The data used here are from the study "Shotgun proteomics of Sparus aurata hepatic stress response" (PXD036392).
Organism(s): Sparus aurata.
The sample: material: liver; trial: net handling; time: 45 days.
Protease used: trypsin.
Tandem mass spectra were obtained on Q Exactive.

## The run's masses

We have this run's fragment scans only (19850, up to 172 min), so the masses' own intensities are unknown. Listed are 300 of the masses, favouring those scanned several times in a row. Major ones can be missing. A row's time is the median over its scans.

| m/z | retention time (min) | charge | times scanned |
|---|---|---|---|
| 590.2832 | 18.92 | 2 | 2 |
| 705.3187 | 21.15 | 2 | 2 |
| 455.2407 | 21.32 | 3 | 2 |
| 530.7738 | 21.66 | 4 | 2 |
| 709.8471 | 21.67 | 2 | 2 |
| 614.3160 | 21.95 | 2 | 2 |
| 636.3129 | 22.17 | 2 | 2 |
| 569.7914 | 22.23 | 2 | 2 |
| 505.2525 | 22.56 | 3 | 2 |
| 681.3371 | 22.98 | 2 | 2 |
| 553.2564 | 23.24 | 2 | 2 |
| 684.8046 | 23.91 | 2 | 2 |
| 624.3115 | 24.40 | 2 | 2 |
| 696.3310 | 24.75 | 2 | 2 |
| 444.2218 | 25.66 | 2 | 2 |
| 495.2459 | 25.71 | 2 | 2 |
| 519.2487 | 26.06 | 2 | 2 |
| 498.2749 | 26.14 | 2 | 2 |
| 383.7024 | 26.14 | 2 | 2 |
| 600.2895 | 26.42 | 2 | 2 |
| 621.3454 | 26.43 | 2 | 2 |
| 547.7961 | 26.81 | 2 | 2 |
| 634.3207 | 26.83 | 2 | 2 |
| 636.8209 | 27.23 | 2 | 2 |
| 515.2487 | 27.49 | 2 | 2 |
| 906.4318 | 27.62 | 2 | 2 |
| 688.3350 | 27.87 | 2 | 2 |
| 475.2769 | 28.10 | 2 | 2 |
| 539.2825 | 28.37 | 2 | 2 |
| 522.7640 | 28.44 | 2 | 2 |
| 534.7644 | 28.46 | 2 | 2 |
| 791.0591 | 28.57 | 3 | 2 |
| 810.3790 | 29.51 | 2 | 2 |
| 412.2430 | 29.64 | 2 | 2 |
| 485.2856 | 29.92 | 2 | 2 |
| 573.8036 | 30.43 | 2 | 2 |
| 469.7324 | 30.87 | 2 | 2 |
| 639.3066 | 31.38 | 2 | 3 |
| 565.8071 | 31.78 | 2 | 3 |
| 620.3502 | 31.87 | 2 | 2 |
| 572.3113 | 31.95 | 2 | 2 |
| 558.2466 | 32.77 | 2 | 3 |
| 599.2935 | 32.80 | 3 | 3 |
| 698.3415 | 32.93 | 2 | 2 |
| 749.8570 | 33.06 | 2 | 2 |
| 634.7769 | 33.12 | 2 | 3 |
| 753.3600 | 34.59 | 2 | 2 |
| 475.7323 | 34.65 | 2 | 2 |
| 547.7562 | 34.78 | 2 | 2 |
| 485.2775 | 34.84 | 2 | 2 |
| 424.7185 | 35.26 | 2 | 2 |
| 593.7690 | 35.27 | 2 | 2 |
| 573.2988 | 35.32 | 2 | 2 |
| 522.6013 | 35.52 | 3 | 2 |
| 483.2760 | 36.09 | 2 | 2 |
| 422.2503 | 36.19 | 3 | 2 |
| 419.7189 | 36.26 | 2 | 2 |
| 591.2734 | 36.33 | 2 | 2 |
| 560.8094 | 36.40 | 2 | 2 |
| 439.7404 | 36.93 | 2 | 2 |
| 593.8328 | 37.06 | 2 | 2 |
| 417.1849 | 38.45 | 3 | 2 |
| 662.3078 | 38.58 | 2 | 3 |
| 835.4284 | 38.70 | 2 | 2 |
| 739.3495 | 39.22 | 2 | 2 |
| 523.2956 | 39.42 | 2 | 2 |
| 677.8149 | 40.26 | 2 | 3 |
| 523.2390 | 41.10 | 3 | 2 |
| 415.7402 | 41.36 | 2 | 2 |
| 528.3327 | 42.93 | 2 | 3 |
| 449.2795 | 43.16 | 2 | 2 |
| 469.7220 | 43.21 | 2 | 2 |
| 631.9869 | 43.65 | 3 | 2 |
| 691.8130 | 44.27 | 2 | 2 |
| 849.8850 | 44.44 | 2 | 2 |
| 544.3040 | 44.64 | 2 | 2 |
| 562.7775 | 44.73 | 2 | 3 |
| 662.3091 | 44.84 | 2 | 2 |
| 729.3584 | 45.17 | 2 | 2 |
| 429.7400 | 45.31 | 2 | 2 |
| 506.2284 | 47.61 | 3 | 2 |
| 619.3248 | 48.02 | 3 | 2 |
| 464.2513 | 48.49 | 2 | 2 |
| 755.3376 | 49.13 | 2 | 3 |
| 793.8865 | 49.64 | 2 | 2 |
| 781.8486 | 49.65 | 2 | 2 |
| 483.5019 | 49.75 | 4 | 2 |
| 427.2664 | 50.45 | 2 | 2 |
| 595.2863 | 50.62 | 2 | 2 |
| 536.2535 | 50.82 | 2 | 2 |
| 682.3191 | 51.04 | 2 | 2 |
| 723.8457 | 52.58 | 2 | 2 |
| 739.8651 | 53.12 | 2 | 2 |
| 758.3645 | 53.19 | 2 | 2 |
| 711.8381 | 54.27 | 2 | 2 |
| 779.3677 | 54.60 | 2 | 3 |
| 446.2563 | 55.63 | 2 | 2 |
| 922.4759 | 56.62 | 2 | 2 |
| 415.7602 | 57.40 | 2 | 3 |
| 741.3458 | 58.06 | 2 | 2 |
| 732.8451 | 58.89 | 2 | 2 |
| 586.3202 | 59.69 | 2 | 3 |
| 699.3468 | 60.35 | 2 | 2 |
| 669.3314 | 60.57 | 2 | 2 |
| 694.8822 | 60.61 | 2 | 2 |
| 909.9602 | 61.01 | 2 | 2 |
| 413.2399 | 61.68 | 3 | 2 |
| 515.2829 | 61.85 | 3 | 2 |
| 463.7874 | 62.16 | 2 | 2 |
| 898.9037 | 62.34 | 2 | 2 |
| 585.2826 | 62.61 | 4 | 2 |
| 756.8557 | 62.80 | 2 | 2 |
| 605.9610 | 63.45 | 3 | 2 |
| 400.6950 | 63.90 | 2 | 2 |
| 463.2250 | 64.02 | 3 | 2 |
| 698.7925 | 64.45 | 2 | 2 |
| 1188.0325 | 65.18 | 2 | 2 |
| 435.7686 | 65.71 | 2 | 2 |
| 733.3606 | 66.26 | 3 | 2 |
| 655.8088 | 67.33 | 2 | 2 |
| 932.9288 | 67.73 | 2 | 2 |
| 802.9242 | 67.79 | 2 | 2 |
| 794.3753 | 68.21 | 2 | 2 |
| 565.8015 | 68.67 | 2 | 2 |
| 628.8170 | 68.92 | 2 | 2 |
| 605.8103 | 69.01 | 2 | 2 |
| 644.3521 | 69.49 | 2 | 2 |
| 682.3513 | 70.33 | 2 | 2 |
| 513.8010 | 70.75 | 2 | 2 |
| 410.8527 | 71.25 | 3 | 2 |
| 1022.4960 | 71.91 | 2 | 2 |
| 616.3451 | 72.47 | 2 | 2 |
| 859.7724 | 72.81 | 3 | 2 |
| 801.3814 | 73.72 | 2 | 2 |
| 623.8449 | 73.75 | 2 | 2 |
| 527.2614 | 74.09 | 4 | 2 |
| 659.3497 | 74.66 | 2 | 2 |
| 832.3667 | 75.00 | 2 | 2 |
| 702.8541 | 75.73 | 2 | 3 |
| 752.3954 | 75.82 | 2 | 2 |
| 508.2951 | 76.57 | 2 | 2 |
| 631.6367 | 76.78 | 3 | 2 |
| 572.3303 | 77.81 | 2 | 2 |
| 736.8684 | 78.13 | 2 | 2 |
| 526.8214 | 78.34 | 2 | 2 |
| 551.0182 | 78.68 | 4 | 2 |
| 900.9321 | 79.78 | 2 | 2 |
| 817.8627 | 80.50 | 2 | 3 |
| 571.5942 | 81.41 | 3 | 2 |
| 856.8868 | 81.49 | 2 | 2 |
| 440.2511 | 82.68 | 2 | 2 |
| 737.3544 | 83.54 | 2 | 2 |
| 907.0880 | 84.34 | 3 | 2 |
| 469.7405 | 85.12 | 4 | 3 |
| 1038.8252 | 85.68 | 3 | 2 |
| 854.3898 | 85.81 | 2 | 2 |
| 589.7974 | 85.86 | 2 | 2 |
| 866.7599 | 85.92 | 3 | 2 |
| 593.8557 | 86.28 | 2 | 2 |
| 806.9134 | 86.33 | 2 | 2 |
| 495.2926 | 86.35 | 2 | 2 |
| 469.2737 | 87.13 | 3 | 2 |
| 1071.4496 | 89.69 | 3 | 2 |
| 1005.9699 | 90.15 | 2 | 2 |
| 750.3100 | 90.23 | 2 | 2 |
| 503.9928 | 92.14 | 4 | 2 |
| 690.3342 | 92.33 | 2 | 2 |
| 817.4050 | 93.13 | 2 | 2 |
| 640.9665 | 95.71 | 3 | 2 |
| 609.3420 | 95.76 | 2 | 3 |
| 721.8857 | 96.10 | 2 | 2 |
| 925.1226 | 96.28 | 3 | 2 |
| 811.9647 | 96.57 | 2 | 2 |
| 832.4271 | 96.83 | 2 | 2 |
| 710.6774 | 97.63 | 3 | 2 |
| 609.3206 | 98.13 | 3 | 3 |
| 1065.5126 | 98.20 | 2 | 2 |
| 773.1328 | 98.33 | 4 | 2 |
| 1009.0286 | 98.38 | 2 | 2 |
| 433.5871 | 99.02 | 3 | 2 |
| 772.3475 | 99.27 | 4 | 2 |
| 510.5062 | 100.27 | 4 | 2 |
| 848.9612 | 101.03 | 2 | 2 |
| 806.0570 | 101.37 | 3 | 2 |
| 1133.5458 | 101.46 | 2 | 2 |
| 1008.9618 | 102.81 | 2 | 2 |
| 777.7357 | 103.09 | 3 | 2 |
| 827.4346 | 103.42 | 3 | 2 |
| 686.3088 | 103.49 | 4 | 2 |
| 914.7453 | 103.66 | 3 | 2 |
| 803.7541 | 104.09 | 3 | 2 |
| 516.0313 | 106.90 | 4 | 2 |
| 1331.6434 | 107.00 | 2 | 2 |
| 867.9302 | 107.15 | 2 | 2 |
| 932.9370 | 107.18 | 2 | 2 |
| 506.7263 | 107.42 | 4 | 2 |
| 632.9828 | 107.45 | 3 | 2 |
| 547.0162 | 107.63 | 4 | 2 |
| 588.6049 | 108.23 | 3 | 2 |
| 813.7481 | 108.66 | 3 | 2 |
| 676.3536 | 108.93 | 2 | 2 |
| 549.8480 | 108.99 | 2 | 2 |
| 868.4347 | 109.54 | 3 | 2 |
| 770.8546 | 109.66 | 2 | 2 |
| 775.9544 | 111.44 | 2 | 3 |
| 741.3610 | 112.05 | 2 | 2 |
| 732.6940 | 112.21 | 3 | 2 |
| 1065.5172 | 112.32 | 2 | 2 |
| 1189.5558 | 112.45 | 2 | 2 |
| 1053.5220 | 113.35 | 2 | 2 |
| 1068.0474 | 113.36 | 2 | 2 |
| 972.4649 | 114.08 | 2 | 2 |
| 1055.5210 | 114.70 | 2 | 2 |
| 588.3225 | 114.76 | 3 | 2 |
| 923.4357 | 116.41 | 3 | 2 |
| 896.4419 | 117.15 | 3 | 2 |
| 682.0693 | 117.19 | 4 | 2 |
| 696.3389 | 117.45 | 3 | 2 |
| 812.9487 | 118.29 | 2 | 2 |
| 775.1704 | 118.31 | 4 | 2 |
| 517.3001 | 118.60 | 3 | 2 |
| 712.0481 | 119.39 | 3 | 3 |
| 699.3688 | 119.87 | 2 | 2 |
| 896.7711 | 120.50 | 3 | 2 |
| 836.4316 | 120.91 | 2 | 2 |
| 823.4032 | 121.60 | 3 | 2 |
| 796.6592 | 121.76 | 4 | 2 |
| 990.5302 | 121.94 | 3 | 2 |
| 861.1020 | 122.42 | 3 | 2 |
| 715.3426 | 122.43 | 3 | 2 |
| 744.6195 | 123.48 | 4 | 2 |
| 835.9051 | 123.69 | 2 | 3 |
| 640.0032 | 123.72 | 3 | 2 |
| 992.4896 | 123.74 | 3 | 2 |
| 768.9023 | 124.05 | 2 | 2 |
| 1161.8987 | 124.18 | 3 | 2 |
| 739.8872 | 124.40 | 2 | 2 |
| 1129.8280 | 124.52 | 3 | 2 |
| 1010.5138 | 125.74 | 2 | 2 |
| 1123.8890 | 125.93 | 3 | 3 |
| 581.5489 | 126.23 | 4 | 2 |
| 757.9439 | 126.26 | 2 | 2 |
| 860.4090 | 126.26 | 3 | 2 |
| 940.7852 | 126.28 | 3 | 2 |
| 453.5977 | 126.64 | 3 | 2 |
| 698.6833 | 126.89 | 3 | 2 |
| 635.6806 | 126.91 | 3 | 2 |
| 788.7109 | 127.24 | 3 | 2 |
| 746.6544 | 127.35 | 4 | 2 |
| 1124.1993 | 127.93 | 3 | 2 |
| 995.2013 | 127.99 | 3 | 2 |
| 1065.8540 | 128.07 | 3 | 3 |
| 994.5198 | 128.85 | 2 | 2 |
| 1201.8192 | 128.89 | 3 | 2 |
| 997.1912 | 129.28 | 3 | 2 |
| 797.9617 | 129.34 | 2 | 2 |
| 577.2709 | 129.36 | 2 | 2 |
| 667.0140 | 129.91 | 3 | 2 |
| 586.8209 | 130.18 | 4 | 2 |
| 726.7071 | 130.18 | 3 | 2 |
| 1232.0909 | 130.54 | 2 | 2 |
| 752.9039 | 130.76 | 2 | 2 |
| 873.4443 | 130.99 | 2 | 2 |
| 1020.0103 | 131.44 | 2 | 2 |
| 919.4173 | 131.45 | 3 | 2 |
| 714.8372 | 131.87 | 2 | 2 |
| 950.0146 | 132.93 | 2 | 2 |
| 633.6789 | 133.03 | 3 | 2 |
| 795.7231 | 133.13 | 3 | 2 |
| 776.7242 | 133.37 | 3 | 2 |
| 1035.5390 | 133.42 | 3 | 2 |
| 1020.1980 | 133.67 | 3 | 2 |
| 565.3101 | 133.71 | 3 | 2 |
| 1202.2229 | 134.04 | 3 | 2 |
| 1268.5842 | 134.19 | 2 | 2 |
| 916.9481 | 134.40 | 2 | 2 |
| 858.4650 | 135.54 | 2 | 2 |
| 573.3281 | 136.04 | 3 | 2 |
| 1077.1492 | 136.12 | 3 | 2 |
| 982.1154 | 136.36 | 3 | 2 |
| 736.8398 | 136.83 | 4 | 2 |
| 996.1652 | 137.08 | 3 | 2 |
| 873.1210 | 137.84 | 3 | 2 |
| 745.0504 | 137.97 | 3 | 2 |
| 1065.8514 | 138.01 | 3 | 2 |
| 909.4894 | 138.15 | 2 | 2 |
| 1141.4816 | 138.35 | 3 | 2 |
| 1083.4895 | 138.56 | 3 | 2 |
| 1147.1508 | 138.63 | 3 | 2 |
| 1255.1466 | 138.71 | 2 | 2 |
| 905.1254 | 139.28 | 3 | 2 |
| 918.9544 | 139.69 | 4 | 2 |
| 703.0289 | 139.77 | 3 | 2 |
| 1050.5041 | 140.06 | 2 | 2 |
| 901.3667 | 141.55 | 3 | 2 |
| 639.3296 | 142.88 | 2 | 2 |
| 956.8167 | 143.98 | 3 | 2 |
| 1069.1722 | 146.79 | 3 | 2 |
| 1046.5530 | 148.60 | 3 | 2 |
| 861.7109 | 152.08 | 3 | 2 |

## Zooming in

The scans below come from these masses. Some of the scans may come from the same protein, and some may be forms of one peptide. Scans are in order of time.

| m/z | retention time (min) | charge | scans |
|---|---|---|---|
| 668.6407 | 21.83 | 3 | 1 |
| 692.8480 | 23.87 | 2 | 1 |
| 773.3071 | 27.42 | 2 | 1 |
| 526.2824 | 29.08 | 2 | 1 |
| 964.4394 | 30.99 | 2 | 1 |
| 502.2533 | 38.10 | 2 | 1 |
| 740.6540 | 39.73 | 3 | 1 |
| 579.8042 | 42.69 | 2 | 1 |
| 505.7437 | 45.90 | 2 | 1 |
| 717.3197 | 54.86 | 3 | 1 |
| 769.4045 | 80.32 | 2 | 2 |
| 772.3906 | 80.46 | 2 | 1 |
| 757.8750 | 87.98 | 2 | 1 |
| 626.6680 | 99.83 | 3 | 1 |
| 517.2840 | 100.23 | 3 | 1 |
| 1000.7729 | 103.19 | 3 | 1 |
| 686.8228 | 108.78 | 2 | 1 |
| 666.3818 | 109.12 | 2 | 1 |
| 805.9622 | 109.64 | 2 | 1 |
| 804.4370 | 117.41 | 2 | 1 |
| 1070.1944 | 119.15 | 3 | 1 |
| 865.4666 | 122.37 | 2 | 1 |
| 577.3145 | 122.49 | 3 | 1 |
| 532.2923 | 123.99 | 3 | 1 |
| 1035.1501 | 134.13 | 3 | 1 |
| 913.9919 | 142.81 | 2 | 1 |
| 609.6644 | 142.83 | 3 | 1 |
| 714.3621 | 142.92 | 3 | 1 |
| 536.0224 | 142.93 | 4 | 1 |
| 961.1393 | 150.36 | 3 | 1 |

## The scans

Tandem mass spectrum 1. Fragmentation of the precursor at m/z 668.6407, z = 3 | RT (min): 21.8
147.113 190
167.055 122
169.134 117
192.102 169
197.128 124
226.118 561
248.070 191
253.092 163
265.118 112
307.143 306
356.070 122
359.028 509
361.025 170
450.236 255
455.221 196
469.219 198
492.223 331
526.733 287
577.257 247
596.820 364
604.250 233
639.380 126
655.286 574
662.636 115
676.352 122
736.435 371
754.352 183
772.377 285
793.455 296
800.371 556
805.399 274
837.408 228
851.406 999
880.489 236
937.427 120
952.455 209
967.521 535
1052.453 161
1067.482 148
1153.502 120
Annotation: y1 = 147.113 | y2 = 307.143 | y4 = 492.223 | y5 = 655.286 | y6 = 754.352 | y7 = 851.406 | y8 = 952.455 | y9 = 1067.482 | b2 = 248.070 | b5 = 604.250 | b7 = 800.371 | b8 = 937.427 | b8²⁺ = 469.219 | b9 = 1052.453 | b9²⁺ = 526.733 | b10 = 1153.502 | b10²⁺ = 577.257 | y14-H2O²⁺ = 805.399 | a7 = 772.377 | precursor-H2O³⁺ = 662.636 | int PV-CO = 169.134 | int PV = 197.128 | int HD = 253.092
ID: SC[Carbamidomethyl]EARPVHDTPVYGQC[Carbamidomethyl]K
Confidence in the match: 99%
From: Fetuin B (LOC115591718, A0A671VS13)
Likely co-fragmented peptide: AAPQSSGPPPAAGVK [z=2] - b5 = 455.221 | y7 = 639.380 | y8 = 736.435 | y9 = 793.455 | y10 = 880.489 | y11 = 967.521

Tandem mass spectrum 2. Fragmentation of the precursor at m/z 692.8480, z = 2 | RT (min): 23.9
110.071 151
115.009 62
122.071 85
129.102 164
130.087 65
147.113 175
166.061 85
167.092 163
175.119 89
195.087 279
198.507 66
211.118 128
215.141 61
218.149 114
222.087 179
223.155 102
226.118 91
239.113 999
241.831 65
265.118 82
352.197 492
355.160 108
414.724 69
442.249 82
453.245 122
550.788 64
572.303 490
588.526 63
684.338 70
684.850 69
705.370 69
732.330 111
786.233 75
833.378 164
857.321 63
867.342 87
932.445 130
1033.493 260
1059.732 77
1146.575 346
Annotation: y1 = 147.113 | y2 = 218.149 | y6 = 572.303 | y7 = 732.330 | y8 = 833.378 | y9 = 932.445 | y10 = 1033.493 | y11 = 1146.575 | b2 = 239.113 | b3 = 352.197 | b4 = 453.245 | y1-H2O = 129.102 | y1-NH3 = 130.087 | a2 = 211.118 | precursor-NH3²⁺ = 684.338 | int PGA = 226.118 | int PGAE = 355.160 | imm(H) = 110.071
ID: THLTVTC[Carbamidomethyl]PGAEAK
Confidence in the match: 75%

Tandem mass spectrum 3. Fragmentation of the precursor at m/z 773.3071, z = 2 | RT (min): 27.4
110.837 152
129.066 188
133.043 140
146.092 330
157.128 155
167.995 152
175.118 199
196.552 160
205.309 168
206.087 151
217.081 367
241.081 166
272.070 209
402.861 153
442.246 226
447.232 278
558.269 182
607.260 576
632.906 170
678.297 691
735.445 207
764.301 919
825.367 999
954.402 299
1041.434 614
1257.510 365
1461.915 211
Annotation: y1 = 175.118 | y4 = 447.232 | y5 = 607.260 | y6 = 678.297 | y7 = 825.367 | y8 = 954.402 | y9 = 1041.434 | y11 = 1257.510 | b2-NH3 = 272.070 | precursor-H2O²⁺ = 764.301 | int SE = 217.081 | imm(C(cam)) = 133.043
ID: QC[Carbamidomethyl]SESEFAC[Carbamidomethyl]TNGR
Confidence in the match: 99%
From: LDL receptor related protein 1 (LRP1, A0A671UYE3)

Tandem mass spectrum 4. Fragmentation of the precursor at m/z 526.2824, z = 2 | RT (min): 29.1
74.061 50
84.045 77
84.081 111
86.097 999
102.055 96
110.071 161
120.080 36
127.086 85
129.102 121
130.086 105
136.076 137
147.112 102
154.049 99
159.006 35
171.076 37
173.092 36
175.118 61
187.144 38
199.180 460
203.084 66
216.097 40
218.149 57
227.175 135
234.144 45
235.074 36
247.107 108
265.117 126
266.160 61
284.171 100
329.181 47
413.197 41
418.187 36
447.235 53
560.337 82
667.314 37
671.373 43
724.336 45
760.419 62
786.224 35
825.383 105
Annotation: y1 = 147.112 | y2 = 284.171 | y3 = 447.235 | y5 = 667.314 | y6 = 724.336 | y7 = 825.383 | y7²⁺ = 413.197 | b2 = 227.175 | y1-H2O = 129.102 | y1-NH3 = 130.086 | y2-H2O = 266.160 | a2 = 199.180 | int TGG = 216.097 | int LTGG = 329.181 | imm(T) = 74.061 | imm(K-NH3) = 84.081 | imm(L/I) = 86.097 | imm(H) = 110.071 | imm(Y) = 136.076
ID: LLTGGYYHK
Confidence in the match: 99%
From: 4-aminobutyrate aminotransferase, mitochondrial (ABAT, A0A671UYV3)

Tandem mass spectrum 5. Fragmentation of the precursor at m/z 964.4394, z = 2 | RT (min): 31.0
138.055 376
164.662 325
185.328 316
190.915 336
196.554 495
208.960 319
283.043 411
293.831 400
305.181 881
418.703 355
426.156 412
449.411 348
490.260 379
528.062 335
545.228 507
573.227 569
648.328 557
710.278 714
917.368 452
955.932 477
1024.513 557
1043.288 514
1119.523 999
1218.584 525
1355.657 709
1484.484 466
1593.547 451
Annotation: y3 = 305.181 | y6 = 490.260 | y8 = 648.328 | y12 = 1119.523 | y13 = 1218.584 | y14 = 1355.657 | b4 = 426.156 | b5 = 573.227 | b6 = 710.278 | a5 = 545.228 | precursor-NH3²⁺ = 955.932
ID: HGC[Carbamidomethyl]AFHVDEVQTGGGATGK
Confidence in the match: 90%
From: 4-aminobutyrate aminotransferase, mitochondrial (ABAT, A0A671UYV3)

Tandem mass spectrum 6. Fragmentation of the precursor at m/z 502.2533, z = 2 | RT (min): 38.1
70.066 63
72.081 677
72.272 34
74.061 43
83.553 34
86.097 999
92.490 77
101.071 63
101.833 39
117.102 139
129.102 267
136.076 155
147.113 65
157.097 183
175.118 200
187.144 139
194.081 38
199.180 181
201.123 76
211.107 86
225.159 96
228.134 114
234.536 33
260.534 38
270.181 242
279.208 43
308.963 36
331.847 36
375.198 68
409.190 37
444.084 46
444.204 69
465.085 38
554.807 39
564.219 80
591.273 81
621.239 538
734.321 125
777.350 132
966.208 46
Annotation: y1 = 175.118 | y5 = 564.219 | y6 = 621.239 | y7 = 734.321 | b2 = 157.097 | b3 = 270.181 | a2 = 129.102 | int LGG = 228.134 | imm(V) = 72.081 | imm(L/I) = 86.097
ID: GVLLGGC[Carbamidomethyl]GDR
Confidence in the match: 99%
From: 4-aminobutyrate aminotransferase, mitochondrial (ABAT, A0A671UYV3)

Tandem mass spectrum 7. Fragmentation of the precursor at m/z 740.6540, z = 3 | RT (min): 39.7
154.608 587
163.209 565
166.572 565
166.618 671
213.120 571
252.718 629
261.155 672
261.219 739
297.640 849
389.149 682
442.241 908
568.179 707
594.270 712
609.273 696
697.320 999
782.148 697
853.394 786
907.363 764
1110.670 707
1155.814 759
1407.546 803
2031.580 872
Annotation: y2 = 261.155 | y7 = 853.394 | b5 = 594.270 | b5²⁺ = 297.640
ID: ERGHNMPSDEDVSTC[Carbamidomethyl]MINK
Confidence in the match: 60%
From: 4-aminobutyrate aminotransferase, mitochondrial (ABAT, A0A671UYV3), if the peptide is right

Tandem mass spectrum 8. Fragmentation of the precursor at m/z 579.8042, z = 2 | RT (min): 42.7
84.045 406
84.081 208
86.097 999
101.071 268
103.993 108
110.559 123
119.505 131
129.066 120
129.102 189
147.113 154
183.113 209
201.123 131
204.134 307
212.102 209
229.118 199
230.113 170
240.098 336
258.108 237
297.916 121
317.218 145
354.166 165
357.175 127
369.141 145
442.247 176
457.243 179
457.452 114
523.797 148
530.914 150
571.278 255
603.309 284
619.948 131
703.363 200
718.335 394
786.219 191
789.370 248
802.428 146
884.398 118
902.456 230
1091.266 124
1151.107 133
Annotation: y1 = 147.113 | y2 = 204.134 | y3 = 317.218 | y6 = 703.363 | y7 = 802.428 | b2 = 229.118 | b3 = 357.175 | y1-H2O = 129.102 | a2 = 201.123 | imm(E-H2O) = 84.045 | imm(K-NH3) = 84.081 | imm(L/I) = 86.097 | imm(Q) = 101.071
ID: LDQVEQELGK
Confidence in the match: 99%
From: ATP synthase peripheral stalk subunit OSCP, mitochondrial (ATP5O, A0A0F6MX75)
Likely co-fragmented peptide: QEIADIEEGR [z=2] - b2 = 258.108 | y5 = 603.309 | y6 = 718.335 | y7 = 789.370 | y8 = 902.456

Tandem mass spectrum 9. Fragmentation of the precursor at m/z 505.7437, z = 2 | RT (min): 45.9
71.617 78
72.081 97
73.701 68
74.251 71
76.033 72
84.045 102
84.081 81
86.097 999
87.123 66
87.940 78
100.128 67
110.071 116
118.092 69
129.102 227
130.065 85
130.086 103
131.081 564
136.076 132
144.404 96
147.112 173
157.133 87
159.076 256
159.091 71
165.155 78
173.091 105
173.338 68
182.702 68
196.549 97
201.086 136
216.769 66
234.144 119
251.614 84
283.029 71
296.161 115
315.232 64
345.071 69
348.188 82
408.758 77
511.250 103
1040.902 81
Annotation: none made
ID: no peptide assigned

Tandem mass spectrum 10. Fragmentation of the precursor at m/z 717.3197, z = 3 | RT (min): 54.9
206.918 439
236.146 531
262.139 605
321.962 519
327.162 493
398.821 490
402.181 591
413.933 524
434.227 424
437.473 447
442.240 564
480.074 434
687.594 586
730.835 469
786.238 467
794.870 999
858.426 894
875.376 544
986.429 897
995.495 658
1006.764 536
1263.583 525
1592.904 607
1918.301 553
Annotation: y2 = 262.139 | y8 = 986.429 | y13²⁺ = 794.870 | b3 = 402.181
ID: LC[Carbamidomethyl]QC[Carbamidomethyl]PTQYIGHQC[Carbamidomethyl]ELDK
Confidence in the match: 90%
From: LDL receptor related protein 1 (LRP1, A0A671UYE3)

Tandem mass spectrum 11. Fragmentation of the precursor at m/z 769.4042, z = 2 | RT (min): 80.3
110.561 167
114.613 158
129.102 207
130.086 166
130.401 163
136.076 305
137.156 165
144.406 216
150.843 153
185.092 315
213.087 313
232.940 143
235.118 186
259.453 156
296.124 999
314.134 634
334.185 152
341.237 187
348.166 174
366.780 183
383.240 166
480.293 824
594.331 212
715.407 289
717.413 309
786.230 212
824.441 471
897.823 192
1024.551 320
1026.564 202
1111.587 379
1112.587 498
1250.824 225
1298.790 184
Annotation: y3 = 383.240 | y4 = 480.293 | y5 = 594.331 | y7 = 824.441 | y9 = 1024.551 | y10 = 1111.587 | b2 = 213.087 | b3 = 314.134 | y1-H2O = 129.102 | y1-NH3 = 130.086 | b3-H2O = 296.124 | a2 = 185.092 | int PH = 235.118 | int PHV = 334.185 | y10+i = 1112.587
ID: DPTLSSIVMNPHVK
Confidence in the match: 99%
From: ATP synthase peripheral stalk subunit OSCP, mitochondrial (ATP5O, A0A0F6MX75)

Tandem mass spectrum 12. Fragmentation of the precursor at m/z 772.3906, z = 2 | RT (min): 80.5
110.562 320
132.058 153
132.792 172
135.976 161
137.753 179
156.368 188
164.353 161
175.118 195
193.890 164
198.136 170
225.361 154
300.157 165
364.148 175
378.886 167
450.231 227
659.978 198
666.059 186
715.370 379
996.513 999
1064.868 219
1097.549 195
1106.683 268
Annotation: y1 = 175.118 | y6 = 715.370 | y8²⁺ = 450.231 | y9 = 996.513 | y10 = 1097.549 | b3 = 300.157 | int DFT = 364.148
ID: IADFTPPSPSQIDR
Confidence in the match: 90%
From: Dual specificity protein phosphatase 23 (DUSP23, A0A671WCN5)

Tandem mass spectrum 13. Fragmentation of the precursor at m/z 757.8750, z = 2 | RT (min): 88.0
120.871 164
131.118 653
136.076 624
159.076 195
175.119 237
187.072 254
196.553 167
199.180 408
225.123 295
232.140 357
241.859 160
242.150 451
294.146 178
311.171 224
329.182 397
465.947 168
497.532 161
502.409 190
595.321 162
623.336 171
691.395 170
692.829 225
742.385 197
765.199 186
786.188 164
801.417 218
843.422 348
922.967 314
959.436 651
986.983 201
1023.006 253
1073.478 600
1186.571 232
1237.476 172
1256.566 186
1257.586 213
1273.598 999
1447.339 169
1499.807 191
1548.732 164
Annotation: y1 = 175.119 | y2 = 232.140 | y5 = 595.321 | y6 = 742.385 | y8 = 959.436 | y9 = 1073.478 | y10 = 1186.571 | y11 = 1273.598 | b2 = 242.150 | b3 = 329.182 | y11-NH3 = 1256.566 | b2-NH3 = 225.123 | b3-H2O = 311.171 | imm(Y) = 136.076
ID: IQSLNGC[Carbamidomethyl]FSYIGR
Confidence in the match: 99%
From: Metalloendopeptidase (LOC115586110, A0A671XG76)

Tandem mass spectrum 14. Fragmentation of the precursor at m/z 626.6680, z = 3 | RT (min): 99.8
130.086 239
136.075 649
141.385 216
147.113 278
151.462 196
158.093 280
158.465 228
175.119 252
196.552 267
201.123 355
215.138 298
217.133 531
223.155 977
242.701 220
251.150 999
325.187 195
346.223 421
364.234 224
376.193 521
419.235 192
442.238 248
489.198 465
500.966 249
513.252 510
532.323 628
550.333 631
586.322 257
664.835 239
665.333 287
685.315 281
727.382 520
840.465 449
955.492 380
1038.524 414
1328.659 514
Annotation: y1 = 175.119 | y4 = 376.193 | y5 = 513.252 | y7 = 727.382 | y8 = 840.465 | y9 = 955.492 | y12 = 1328.659 | y12²⁺ = 664.835 | b2 = 251.150 | b3 = 364.234 | b5 = 550.333 | b9 = 1038.524 | y1-NH3 = 158.093 | b3-H2O = 346.223 | b4-H2O²⁺ = 217.133 | b5-H2O = 532.323 | a2 = 223.155 | int LS = 201.123 | int LT = 215.138 | int PFED = 489.198 | y12²⁺+i = 665.333
ID: HLLSVPFEDLTIHSGGR
Confidence in the match: 99%
From: arylamine N-acetyltransferase (A0A671XEL2)

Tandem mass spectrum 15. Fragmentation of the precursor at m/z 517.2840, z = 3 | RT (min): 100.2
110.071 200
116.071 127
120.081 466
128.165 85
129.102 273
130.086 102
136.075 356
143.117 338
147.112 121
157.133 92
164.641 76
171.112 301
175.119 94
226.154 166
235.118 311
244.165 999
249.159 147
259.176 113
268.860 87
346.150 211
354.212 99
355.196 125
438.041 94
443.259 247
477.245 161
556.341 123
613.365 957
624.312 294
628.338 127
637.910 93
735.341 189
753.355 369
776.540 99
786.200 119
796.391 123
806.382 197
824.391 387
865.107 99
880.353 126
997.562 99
Annotation: y1 = 147.112 | y2 = 244.165 | y4 = 443.259 | y5 = 556.341 | y6 = 613.365 | b2 = 235.118 | b4 = 477.245 | b5 = 624.312 | b6 = 753.355 | b7 = 824.391 | y1-H2O = 129.102 | y1-NH3 = 130.086 | y2-H2O = 226.154 | y3-H2O = 354.212 | y3-NH3 = 355.196 | b3-H2O = 346.150 | b6-H2O = 735.341 | b7-H2O = 806.382 | a7 = 796.391 | int LG-CO = 143.117 | int LG = 171.112 | imm(H) = 110.071 | imm(F) = 120.081
ID: HPELFEALGIAQPK
Confidence in the match: 99%
From: 26S proteasome regulatory subunit 8 (PSMC5, A0A671UJ01)

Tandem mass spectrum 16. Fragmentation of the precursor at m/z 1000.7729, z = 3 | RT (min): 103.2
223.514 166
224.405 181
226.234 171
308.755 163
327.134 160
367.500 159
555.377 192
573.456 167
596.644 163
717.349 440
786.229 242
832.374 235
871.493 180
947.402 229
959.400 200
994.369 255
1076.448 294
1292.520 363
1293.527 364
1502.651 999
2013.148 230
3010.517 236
Annotation: y6 = 717.349 | y7 = 832.374 | y8 = 947.402 | y9 = 1076.448 | y11 = 1292.520 | y13 = 1502.651 | b8 = 959.400 | int YY = 327.134 | y11+i = 1293.527
ID: LLC[Carbamidomethyl]QEEGEYYNVPISEEDDGNEELR
Confidence in the match: 90%
From: Protein kinase C (PRKCA, A0A671UE76)

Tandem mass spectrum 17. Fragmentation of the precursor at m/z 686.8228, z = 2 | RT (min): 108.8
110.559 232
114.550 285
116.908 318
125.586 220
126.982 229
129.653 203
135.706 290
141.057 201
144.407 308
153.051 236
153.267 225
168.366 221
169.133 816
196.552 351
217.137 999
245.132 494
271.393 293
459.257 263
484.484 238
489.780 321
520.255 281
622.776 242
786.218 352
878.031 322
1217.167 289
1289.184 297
Annotation: y5 = 520.255 | b2 = 245.132 | a2 = 217.137
ID: LMAFDFGAAGNMK
Confidence in the match: 60%
From: Lipase (LIPA, A0A671XFV7), if the peptide is right

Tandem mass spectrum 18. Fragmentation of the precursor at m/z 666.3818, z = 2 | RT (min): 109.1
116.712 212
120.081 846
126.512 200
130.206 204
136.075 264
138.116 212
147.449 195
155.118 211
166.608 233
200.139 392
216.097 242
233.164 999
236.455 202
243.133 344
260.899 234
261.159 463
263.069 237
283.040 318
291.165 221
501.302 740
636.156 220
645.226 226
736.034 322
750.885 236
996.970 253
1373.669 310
Annotation: y3 = 291.165 | y5 = 501.302 | b2 = 261.159 | a2 = 233.164 | imm(F) = 120.081
ID: LFLETNLPLSGK
Confidence in the match: 90%
From: Nucleolar protein 56 (NOP56, A0A671U415)

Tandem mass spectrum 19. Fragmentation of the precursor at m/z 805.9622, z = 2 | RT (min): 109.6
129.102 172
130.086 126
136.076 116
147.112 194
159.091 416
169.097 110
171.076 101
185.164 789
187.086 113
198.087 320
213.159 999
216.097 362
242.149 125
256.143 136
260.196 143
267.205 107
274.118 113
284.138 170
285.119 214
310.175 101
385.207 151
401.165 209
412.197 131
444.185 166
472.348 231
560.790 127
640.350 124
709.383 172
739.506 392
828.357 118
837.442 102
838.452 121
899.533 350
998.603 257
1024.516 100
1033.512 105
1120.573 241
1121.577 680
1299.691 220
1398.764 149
Annotation: y1 = 147.112 | y2 = 260.196 | y4 = 472.348 | y7 = 739.506 | y8 = 899.533 | y9 = 998.603 | y12 = 1299.691 | y13 = 1398.764 | b2 = 213.159 | y1-H2O = 129.102 | y1-NH3 = 130.086 | a2 = 185.164 | int PA = 169.097 | int LVGD = 385.207 | int VGDE = 401.165
ID: VLVGDEVC[Carbamidomethyl]PAVIVIK
Confidence in the match: 99%
From: allantoinase (zgc:103559, A0A671VRV0)

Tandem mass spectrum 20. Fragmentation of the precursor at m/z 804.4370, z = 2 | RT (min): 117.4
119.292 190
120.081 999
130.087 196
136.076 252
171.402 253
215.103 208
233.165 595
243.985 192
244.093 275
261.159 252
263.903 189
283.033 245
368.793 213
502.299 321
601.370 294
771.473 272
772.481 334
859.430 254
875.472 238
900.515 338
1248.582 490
Annotation: y4 = 502.299 | y5 = 601.370 | y7 = 771.473 | y8 = 900.515 | b2 = 261.159 | y1-NH3 = 130.087 | a2 = 233.165 | imm(F) = 120.081
ID: LFSSSSVEGIVQNLK
Confidence in the match: 90%
From: 3-hydroxyisobutyryl-CoA hydrolase (HIBCH, A0A671U7J7)

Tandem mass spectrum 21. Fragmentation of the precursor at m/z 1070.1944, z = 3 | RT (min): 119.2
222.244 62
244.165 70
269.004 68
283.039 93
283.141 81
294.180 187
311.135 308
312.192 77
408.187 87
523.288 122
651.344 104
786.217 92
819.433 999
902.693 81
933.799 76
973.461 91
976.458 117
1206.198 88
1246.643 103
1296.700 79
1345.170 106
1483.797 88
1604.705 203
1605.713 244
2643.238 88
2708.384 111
Annotation: y2 = 294.180 | y4 = 523.288 | y6 = 651.344 | y8 = 819.433 | y12 = 1246.643 | b4 = 311.135 | b5 = 408.187 | b18-NH3²⁺ = 973.461 | a4 = 283.141 | int PLT = 312.192
ID: [Gln->pyro-Glu]-QAGAPLTVETTHHYLSLC[Carbamidomethyl]AENIPAGATQFK
Confidence in the match: 60%
From: allantoinase (zgc:103559, A0A671VRV0), if the peptide is right

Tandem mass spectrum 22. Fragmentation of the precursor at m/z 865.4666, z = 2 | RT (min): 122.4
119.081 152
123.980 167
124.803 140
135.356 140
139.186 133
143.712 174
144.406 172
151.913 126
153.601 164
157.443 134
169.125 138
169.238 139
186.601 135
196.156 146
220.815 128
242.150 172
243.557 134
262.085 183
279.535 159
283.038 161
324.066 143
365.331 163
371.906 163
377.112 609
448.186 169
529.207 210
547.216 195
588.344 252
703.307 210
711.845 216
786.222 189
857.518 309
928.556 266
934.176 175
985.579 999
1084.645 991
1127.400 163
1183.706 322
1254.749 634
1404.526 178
Annotation: y6 = 588.344 | y9 = 857.518 | y10 = 928.556 | y11 = 985.579 | y12 = 1084.645 | y13 = 1183.706 | y14 = 1254.749 | b2 = 262.085 | b3 = 377.112 | b5 = 547.216 | b5-H2O = 529.207 | int AGI = 242.150
ID: TC[Carbamidomethyl]DVAVVGAGIVGLATAR
Confidence in the match: 99%
From: L-2-hydroxyglutarate dehydrogenase, mitochondrial (L2HGDH, A0A671X3U8)

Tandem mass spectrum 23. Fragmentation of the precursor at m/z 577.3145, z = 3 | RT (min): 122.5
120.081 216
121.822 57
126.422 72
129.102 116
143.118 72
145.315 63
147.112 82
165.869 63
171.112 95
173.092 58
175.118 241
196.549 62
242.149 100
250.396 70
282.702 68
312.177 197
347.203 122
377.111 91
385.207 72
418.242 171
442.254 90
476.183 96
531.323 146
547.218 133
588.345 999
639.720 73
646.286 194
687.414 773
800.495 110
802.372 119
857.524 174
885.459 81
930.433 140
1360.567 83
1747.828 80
Same neutral mass as scan 22, in a different charge state and at about the same time. Shared peaks include scan 22's b3, b5, y6 and y9.
Annotation: y1 = 175.118 | y3 = 347.203 | y4 = 418.242 | y5 = 531.323 | y6 = 588.345 | y7 = 687.414 | y8 = 800.495 | y9 = 857.524 | b3 = 377.111 | b4 = 476.183 | b5 = 547.218 | b6 = 646.286 | b8 = 802.372 | b10 = 930.433 | int VA-CO = 143.118 | int VA = 171.112 | int AT = 173.092 | int AGI = 242.149 | int DVAV = 385.207
ID: TC[Carbamidomethyl]DVAVVGAGIVGLATAR
Confidence in the match: 99%
From: L-2-hydroxyglutarate dehydrogenase, mitochondrial (L2HGDH, A0A671X3U8)

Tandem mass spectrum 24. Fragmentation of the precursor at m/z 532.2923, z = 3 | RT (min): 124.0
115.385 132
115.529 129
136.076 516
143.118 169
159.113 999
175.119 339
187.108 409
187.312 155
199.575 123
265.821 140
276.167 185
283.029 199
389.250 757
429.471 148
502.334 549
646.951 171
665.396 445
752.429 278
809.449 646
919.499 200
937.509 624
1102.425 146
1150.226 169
Annotation: y1 = 175.119 | y2 = 276.167 | y3 = 389.250 | y4 = 502.334 | y5 = 665.396 | y6 = 752.429 | y7 = 809.449 | y9 = 937.509 | b2 = 187.108 | y9-H2O = 919.499 | a2 = 159.113 | imm(Y) = 136.076
ID: SVIGMGIGAGSYILTR
Confidence in the match: 99%
From: N-myc downstream regulated 1a (NDRG1, A0A671YEM3)

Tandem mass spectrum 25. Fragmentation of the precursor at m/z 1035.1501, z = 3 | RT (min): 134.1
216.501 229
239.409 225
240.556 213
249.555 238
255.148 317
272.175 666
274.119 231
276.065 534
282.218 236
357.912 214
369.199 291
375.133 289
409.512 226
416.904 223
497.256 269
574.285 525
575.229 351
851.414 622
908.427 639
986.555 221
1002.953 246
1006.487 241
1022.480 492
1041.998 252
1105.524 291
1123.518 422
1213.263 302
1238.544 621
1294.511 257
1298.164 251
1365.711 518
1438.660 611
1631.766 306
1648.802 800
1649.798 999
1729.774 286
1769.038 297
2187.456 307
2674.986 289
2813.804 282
Annotation: y3 = 369.199 | y4 = 497.256 | y7 = 851.414 | y8 = 908.427 | y9 = 1022.480 | y10 = 1123.518 | y11 = 1238.544 | y13 = 1438.660 | y15 = 1648.802 | b4 = 575.229 | y10-H2O = 1105.524 | y15-NH3 = 1631.766 | a2 = 272.175 | int LC[Carbamidomethyl] = 274.119 | int C[Carbamidomethyl]D = 276.065 | int C[Carbamidomethyl]DV = 375.133 | y15+i = 1649.798
ID: WLC[Carbamidomethyl]DVGFGSAGFSAPLSLDTNGPQEQGHR
Confidence in the match: 90%
From: arylamine N-acetyltransferase (A0A671XEL2)

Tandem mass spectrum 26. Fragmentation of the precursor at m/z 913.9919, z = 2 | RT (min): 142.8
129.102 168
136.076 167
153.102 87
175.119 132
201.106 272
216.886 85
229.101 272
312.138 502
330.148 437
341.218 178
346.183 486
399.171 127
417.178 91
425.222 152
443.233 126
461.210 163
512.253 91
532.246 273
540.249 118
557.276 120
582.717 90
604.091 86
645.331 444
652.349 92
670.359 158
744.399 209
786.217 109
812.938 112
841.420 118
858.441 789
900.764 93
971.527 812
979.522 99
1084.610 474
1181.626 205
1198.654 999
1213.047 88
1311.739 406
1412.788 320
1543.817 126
Annotation: y1 = 175.119 | y3 = 346.183 | y4 = 461.210 | y5 = 532.246 | y6 = 645.331 | y7 = 744.399 | y8 = 858.441 | y9 = 971.527 | y10 = 1084.610 | y11 = 1198.654 | y12 = 1311.739 | y13 = 1412.788 | y14 = 1543.817 | y8-NH3 = 841.420 | y11-NH3 = 1181.626 | int PM-CO = 201.106 | int PM = 229.101 | int PMT-H2O = 312.138 | int PMT = 330.148 | int INL = 341.218 | int SPMT = 417.178 | int PMTI = 443.233 | int PMTIN = 557.276 | int PMTINL = 670.359
ID: VSPMTINLINVLADNGR
Confidence in the match: 99%
From: ATP synthase peripheral stalk subunit OSCP, mitochondrial (ATP5O, A0A0F6MX75)

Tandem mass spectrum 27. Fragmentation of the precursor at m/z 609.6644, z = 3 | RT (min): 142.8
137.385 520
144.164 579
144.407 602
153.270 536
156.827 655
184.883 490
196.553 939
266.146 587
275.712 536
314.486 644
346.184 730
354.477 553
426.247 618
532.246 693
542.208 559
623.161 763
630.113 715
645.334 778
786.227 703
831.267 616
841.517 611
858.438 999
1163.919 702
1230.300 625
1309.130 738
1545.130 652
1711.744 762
Same neutral mass as scan 26, at another charge and at about the same time. The peaks in common include that scan's y3, y5, y6 and y8.
Annotation: y3 = 346.184 | y5 = 532.246 | y6 = 645.334 | y8 = 858.438 | b3-H2O = 266.146
ID: VSPMTINLINVLADNGR
Confidence in the match: 90%
From: ATP synthase peripheral stalk subunit OSCP, mitochondrial (ATP5O, A0A0F6MX75)

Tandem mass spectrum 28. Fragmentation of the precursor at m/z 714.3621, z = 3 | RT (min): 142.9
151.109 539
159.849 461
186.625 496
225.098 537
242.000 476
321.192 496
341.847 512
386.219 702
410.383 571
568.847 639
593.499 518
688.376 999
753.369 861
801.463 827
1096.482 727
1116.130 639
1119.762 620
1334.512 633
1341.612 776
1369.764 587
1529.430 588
Annotation: y6 = 688.376 | y7 = 801.463 | b7 = 753.369 | b10 = 1096.482
ID: ISGWTHAMPDMIISHLFGK
Confidence in the match: 60%
From: N-myc downstream regulated 1a (NDRG1, A0A671YEM3), if the peptide is right

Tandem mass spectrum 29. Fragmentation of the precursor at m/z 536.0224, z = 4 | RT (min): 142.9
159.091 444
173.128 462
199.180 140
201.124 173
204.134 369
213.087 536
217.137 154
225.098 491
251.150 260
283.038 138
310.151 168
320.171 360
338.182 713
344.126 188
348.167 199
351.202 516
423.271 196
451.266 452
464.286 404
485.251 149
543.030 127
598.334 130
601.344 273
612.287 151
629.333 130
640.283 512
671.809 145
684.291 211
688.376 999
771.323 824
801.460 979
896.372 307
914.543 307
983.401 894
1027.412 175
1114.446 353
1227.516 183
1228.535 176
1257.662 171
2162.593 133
Annotation: y2 = 204.134 | y3 = 351.202 | y4 = 464.286 | y5 = 601.344 | y6 = 688.376 | y7 = 801.460 | y8 = 914.543 | y11 = 1257.662 | y11²⁺ = 629.333 | b2 = 201.124 | b11 = 1227.516 | a2 = 173.128 | int THA = 310.151 | int ISH-H2O = 320.171 | int ISH = 338.182 | int MPD = 344.126 | int IISH = 451.266 | int SHLF = 485.251 | imm(W) = 159.091
ID: ISGWTHAMPDMIISHLFGK
Confidence in the match: 99%
From: N-myc downstream regulated 1a (NDRG1, A0A671YEM3)

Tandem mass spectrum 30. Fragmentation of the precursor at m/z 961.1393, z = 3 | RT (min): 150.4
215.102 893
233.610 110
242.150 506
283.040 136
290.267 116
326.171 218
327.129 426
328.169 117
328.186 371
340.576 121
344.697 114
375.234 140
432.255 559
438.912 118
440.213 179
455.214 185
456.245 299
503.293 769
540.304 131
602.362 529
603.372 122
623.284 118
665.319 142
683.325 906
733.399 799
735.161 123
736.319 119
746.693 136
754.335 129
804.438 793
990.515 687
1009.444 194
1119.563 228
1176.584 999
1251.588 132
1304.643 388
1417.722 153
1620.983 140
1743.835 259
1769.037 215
Annotation: y3 = 375.234 | y4 = 432.255 | y5 = 503.293 | y6 = 602.362 | y7 = 733.399 | y8 = 804.438 | y9 = 990.515 | y10 = 1119.563 | y11 = 1176.584 | y12 = 1304.643 | y13 = 1417.722 | y16 = 1743.835 | b2 = 215.102 | b3 = 328.186 | b4 = 456.245 | int LQ = 242.150 | int PLD = 326.171 | int DPN = 327.129 | int LDPN = 440.213 | int PLDE = 455.214 | int PLDELD = 683.325
ID: DVLQPLDELDPNDLQGEWAMVAGSLR
Confidence in the match: 99%
From: Apolipoprotein M (A0A671U4N2)

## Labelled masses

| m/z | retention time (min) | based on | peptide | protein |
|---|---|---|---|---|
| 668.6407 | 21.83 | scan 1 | SC[Carbamidomethyl]EARPVHDTPVYGQC[Carbamidomethyl]K | Fetuin B (A0A671VS13) |
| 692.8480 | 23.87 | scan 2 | THLTVTC[Carbamidomethyl]PGAEAK (uncertain) | - |
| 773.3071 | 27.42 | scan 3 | QC[Carbamidomethyl]SESEFAC[Carbamidomethyl]TNGR | LRP1 |
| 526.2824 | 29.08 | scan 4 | LLTGGYYHK | ABAT |
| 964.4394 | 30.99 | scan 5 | HGC[Carbamidomethyl]AFHVDEVQTGGGATGK | ABAT |
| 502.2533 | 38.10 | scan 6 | GVLLGGC[Carbamidomethyl]GDR | ABAT |
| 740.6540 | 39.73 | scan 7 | ERGHNMPSDEDVSTC[Carbamidomethyl]MINK (uncertain) | ABAT, if the peptide is right |
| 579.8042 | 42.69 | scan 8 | LDQVEQELGK | ATP5O |
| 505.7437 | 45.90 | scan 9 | unassigned | - |
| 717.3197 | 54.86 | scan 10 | LC[Carbamidomethyl]QC[Carbamidomethyl]PTQYIGHQC[Carbamidomethyl]ELDK | LRP1 |
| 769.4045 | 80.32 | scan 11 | DPTLSSIVMNPHVK | ATP5O |
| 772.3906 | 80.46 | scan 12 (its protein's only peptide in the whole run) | IADFTPPSPSQIDR | DUSP23 (rests on one peptide) |
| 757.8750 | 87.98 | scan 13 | IQSLNGC[Carbamidomethyl]FSYIGR | Metalloendopeptidase (A0A671XG76) |
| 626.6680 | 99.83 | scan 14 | HLLSVPFEDLTIHSGGR | arylamine N-acetyltransferase (A0A671XEL2) |
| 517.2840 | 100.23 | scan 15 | HPELFEALGIAQPK | PSMC5 |
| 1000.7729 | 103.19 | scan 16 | LLC[Carbamidomethyl]QEEGEYYNVPISEEDDGNEELR | PRKCA |
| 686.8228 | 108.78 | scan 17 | LMAFDFGAAGNMK (uncertain) | LIPA, if the peptide is right |
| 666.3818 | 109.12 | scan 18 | LFLETNLPLSGK | NOP56 |
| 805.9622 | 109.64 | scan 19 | VLVGDEVC[Carbamidomethyl]PAVIVIK | allantoinase (A0A671VRV0) |
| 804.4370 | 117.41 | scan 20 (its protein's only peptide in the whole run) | LFSSSSVEGIVQNLK | HIBCH (rests on one peptide) |
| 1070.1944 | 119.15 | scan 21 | [Gln->pyro-Glu]-QAGAPLTVETTHHYLSLC[Carbamidomethyl]AENIPAGATQFK (uncertain) | allantoinase (A0A671VRV0), if the peptide is right |
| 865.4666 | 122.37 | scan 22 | TC[Carbamidomethyl]DVAVVGAGIVGLATAR | L2HGDH |
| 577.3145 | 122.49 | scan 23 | TC[Carbamidomethyl]DVAVVGAGIVGLATAR | L2HGDH |
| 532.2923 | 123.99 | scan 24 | SVIGMGIGAGSYILTR | NDRG1 |
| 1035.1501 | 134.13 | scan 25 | WLC[Carbamidomethyl]DVGFGSAGFSAPLSLDTNGPQEQGHR | arylamine N-acetyltransferase (A0A671XEL2) |
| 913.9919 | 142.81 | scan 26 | VSPMTINLINVLADNGR | ATP5O |
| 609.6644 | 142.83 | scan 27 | VSPMTINLINVLADNGR | ATP5O |
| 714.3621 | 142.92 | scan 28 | ISGWTHAMPDMIISHLFGK (uncertain) | NDRG1, if the peptide is right |
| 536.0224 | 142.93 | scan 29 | ISGWTHAMPDMIISHLFGK | NDRG1 |
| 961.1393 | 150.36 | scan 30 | DVLQPLDELDPNDLQGEWAMVAGSLR | Apolipoprotein M (A0A671U4N2) |

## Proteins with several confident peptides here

- Scans 3 and 10: 2 peptides of LDL receptor related protein 1 (LRP1, A0A671UYE3). These scans cover residues 3577-3589 and 4333-4349 of its 4526 residues.
- Scans 4, 5 and 6: 3 peptides of 4-aminobutyrate aminotransferase, mitochondrial (ABAT, A0A671UYV3). These scans cover residues 319-337, 359-367 and 461-470 of its 512 residues. Scan 7 may belong here too.
- Scans 8, 11, 26 and 27: 3 peptides of ATP synthase peripheral stalk subunit OSCP, mitochondrial (ATP5O, A0A0F6MX75). These scans cover residues 52-61, 68-81 and 98-114 of its 209 residues.
- Scans 14 and 25: 2 peptides of arylamine N-acetyltransferase (A0A671XEL2). These scans cover residues 35-51 and 123-151 of its 260 residues.
- Scans 24 and 29: 2 peptides of N-myc downstream regulated 1a (NDRG1, A0A671YEM3). These scans cover residues 130-145 and 177-195 of its 397 residues. Scan 28 may belong here too.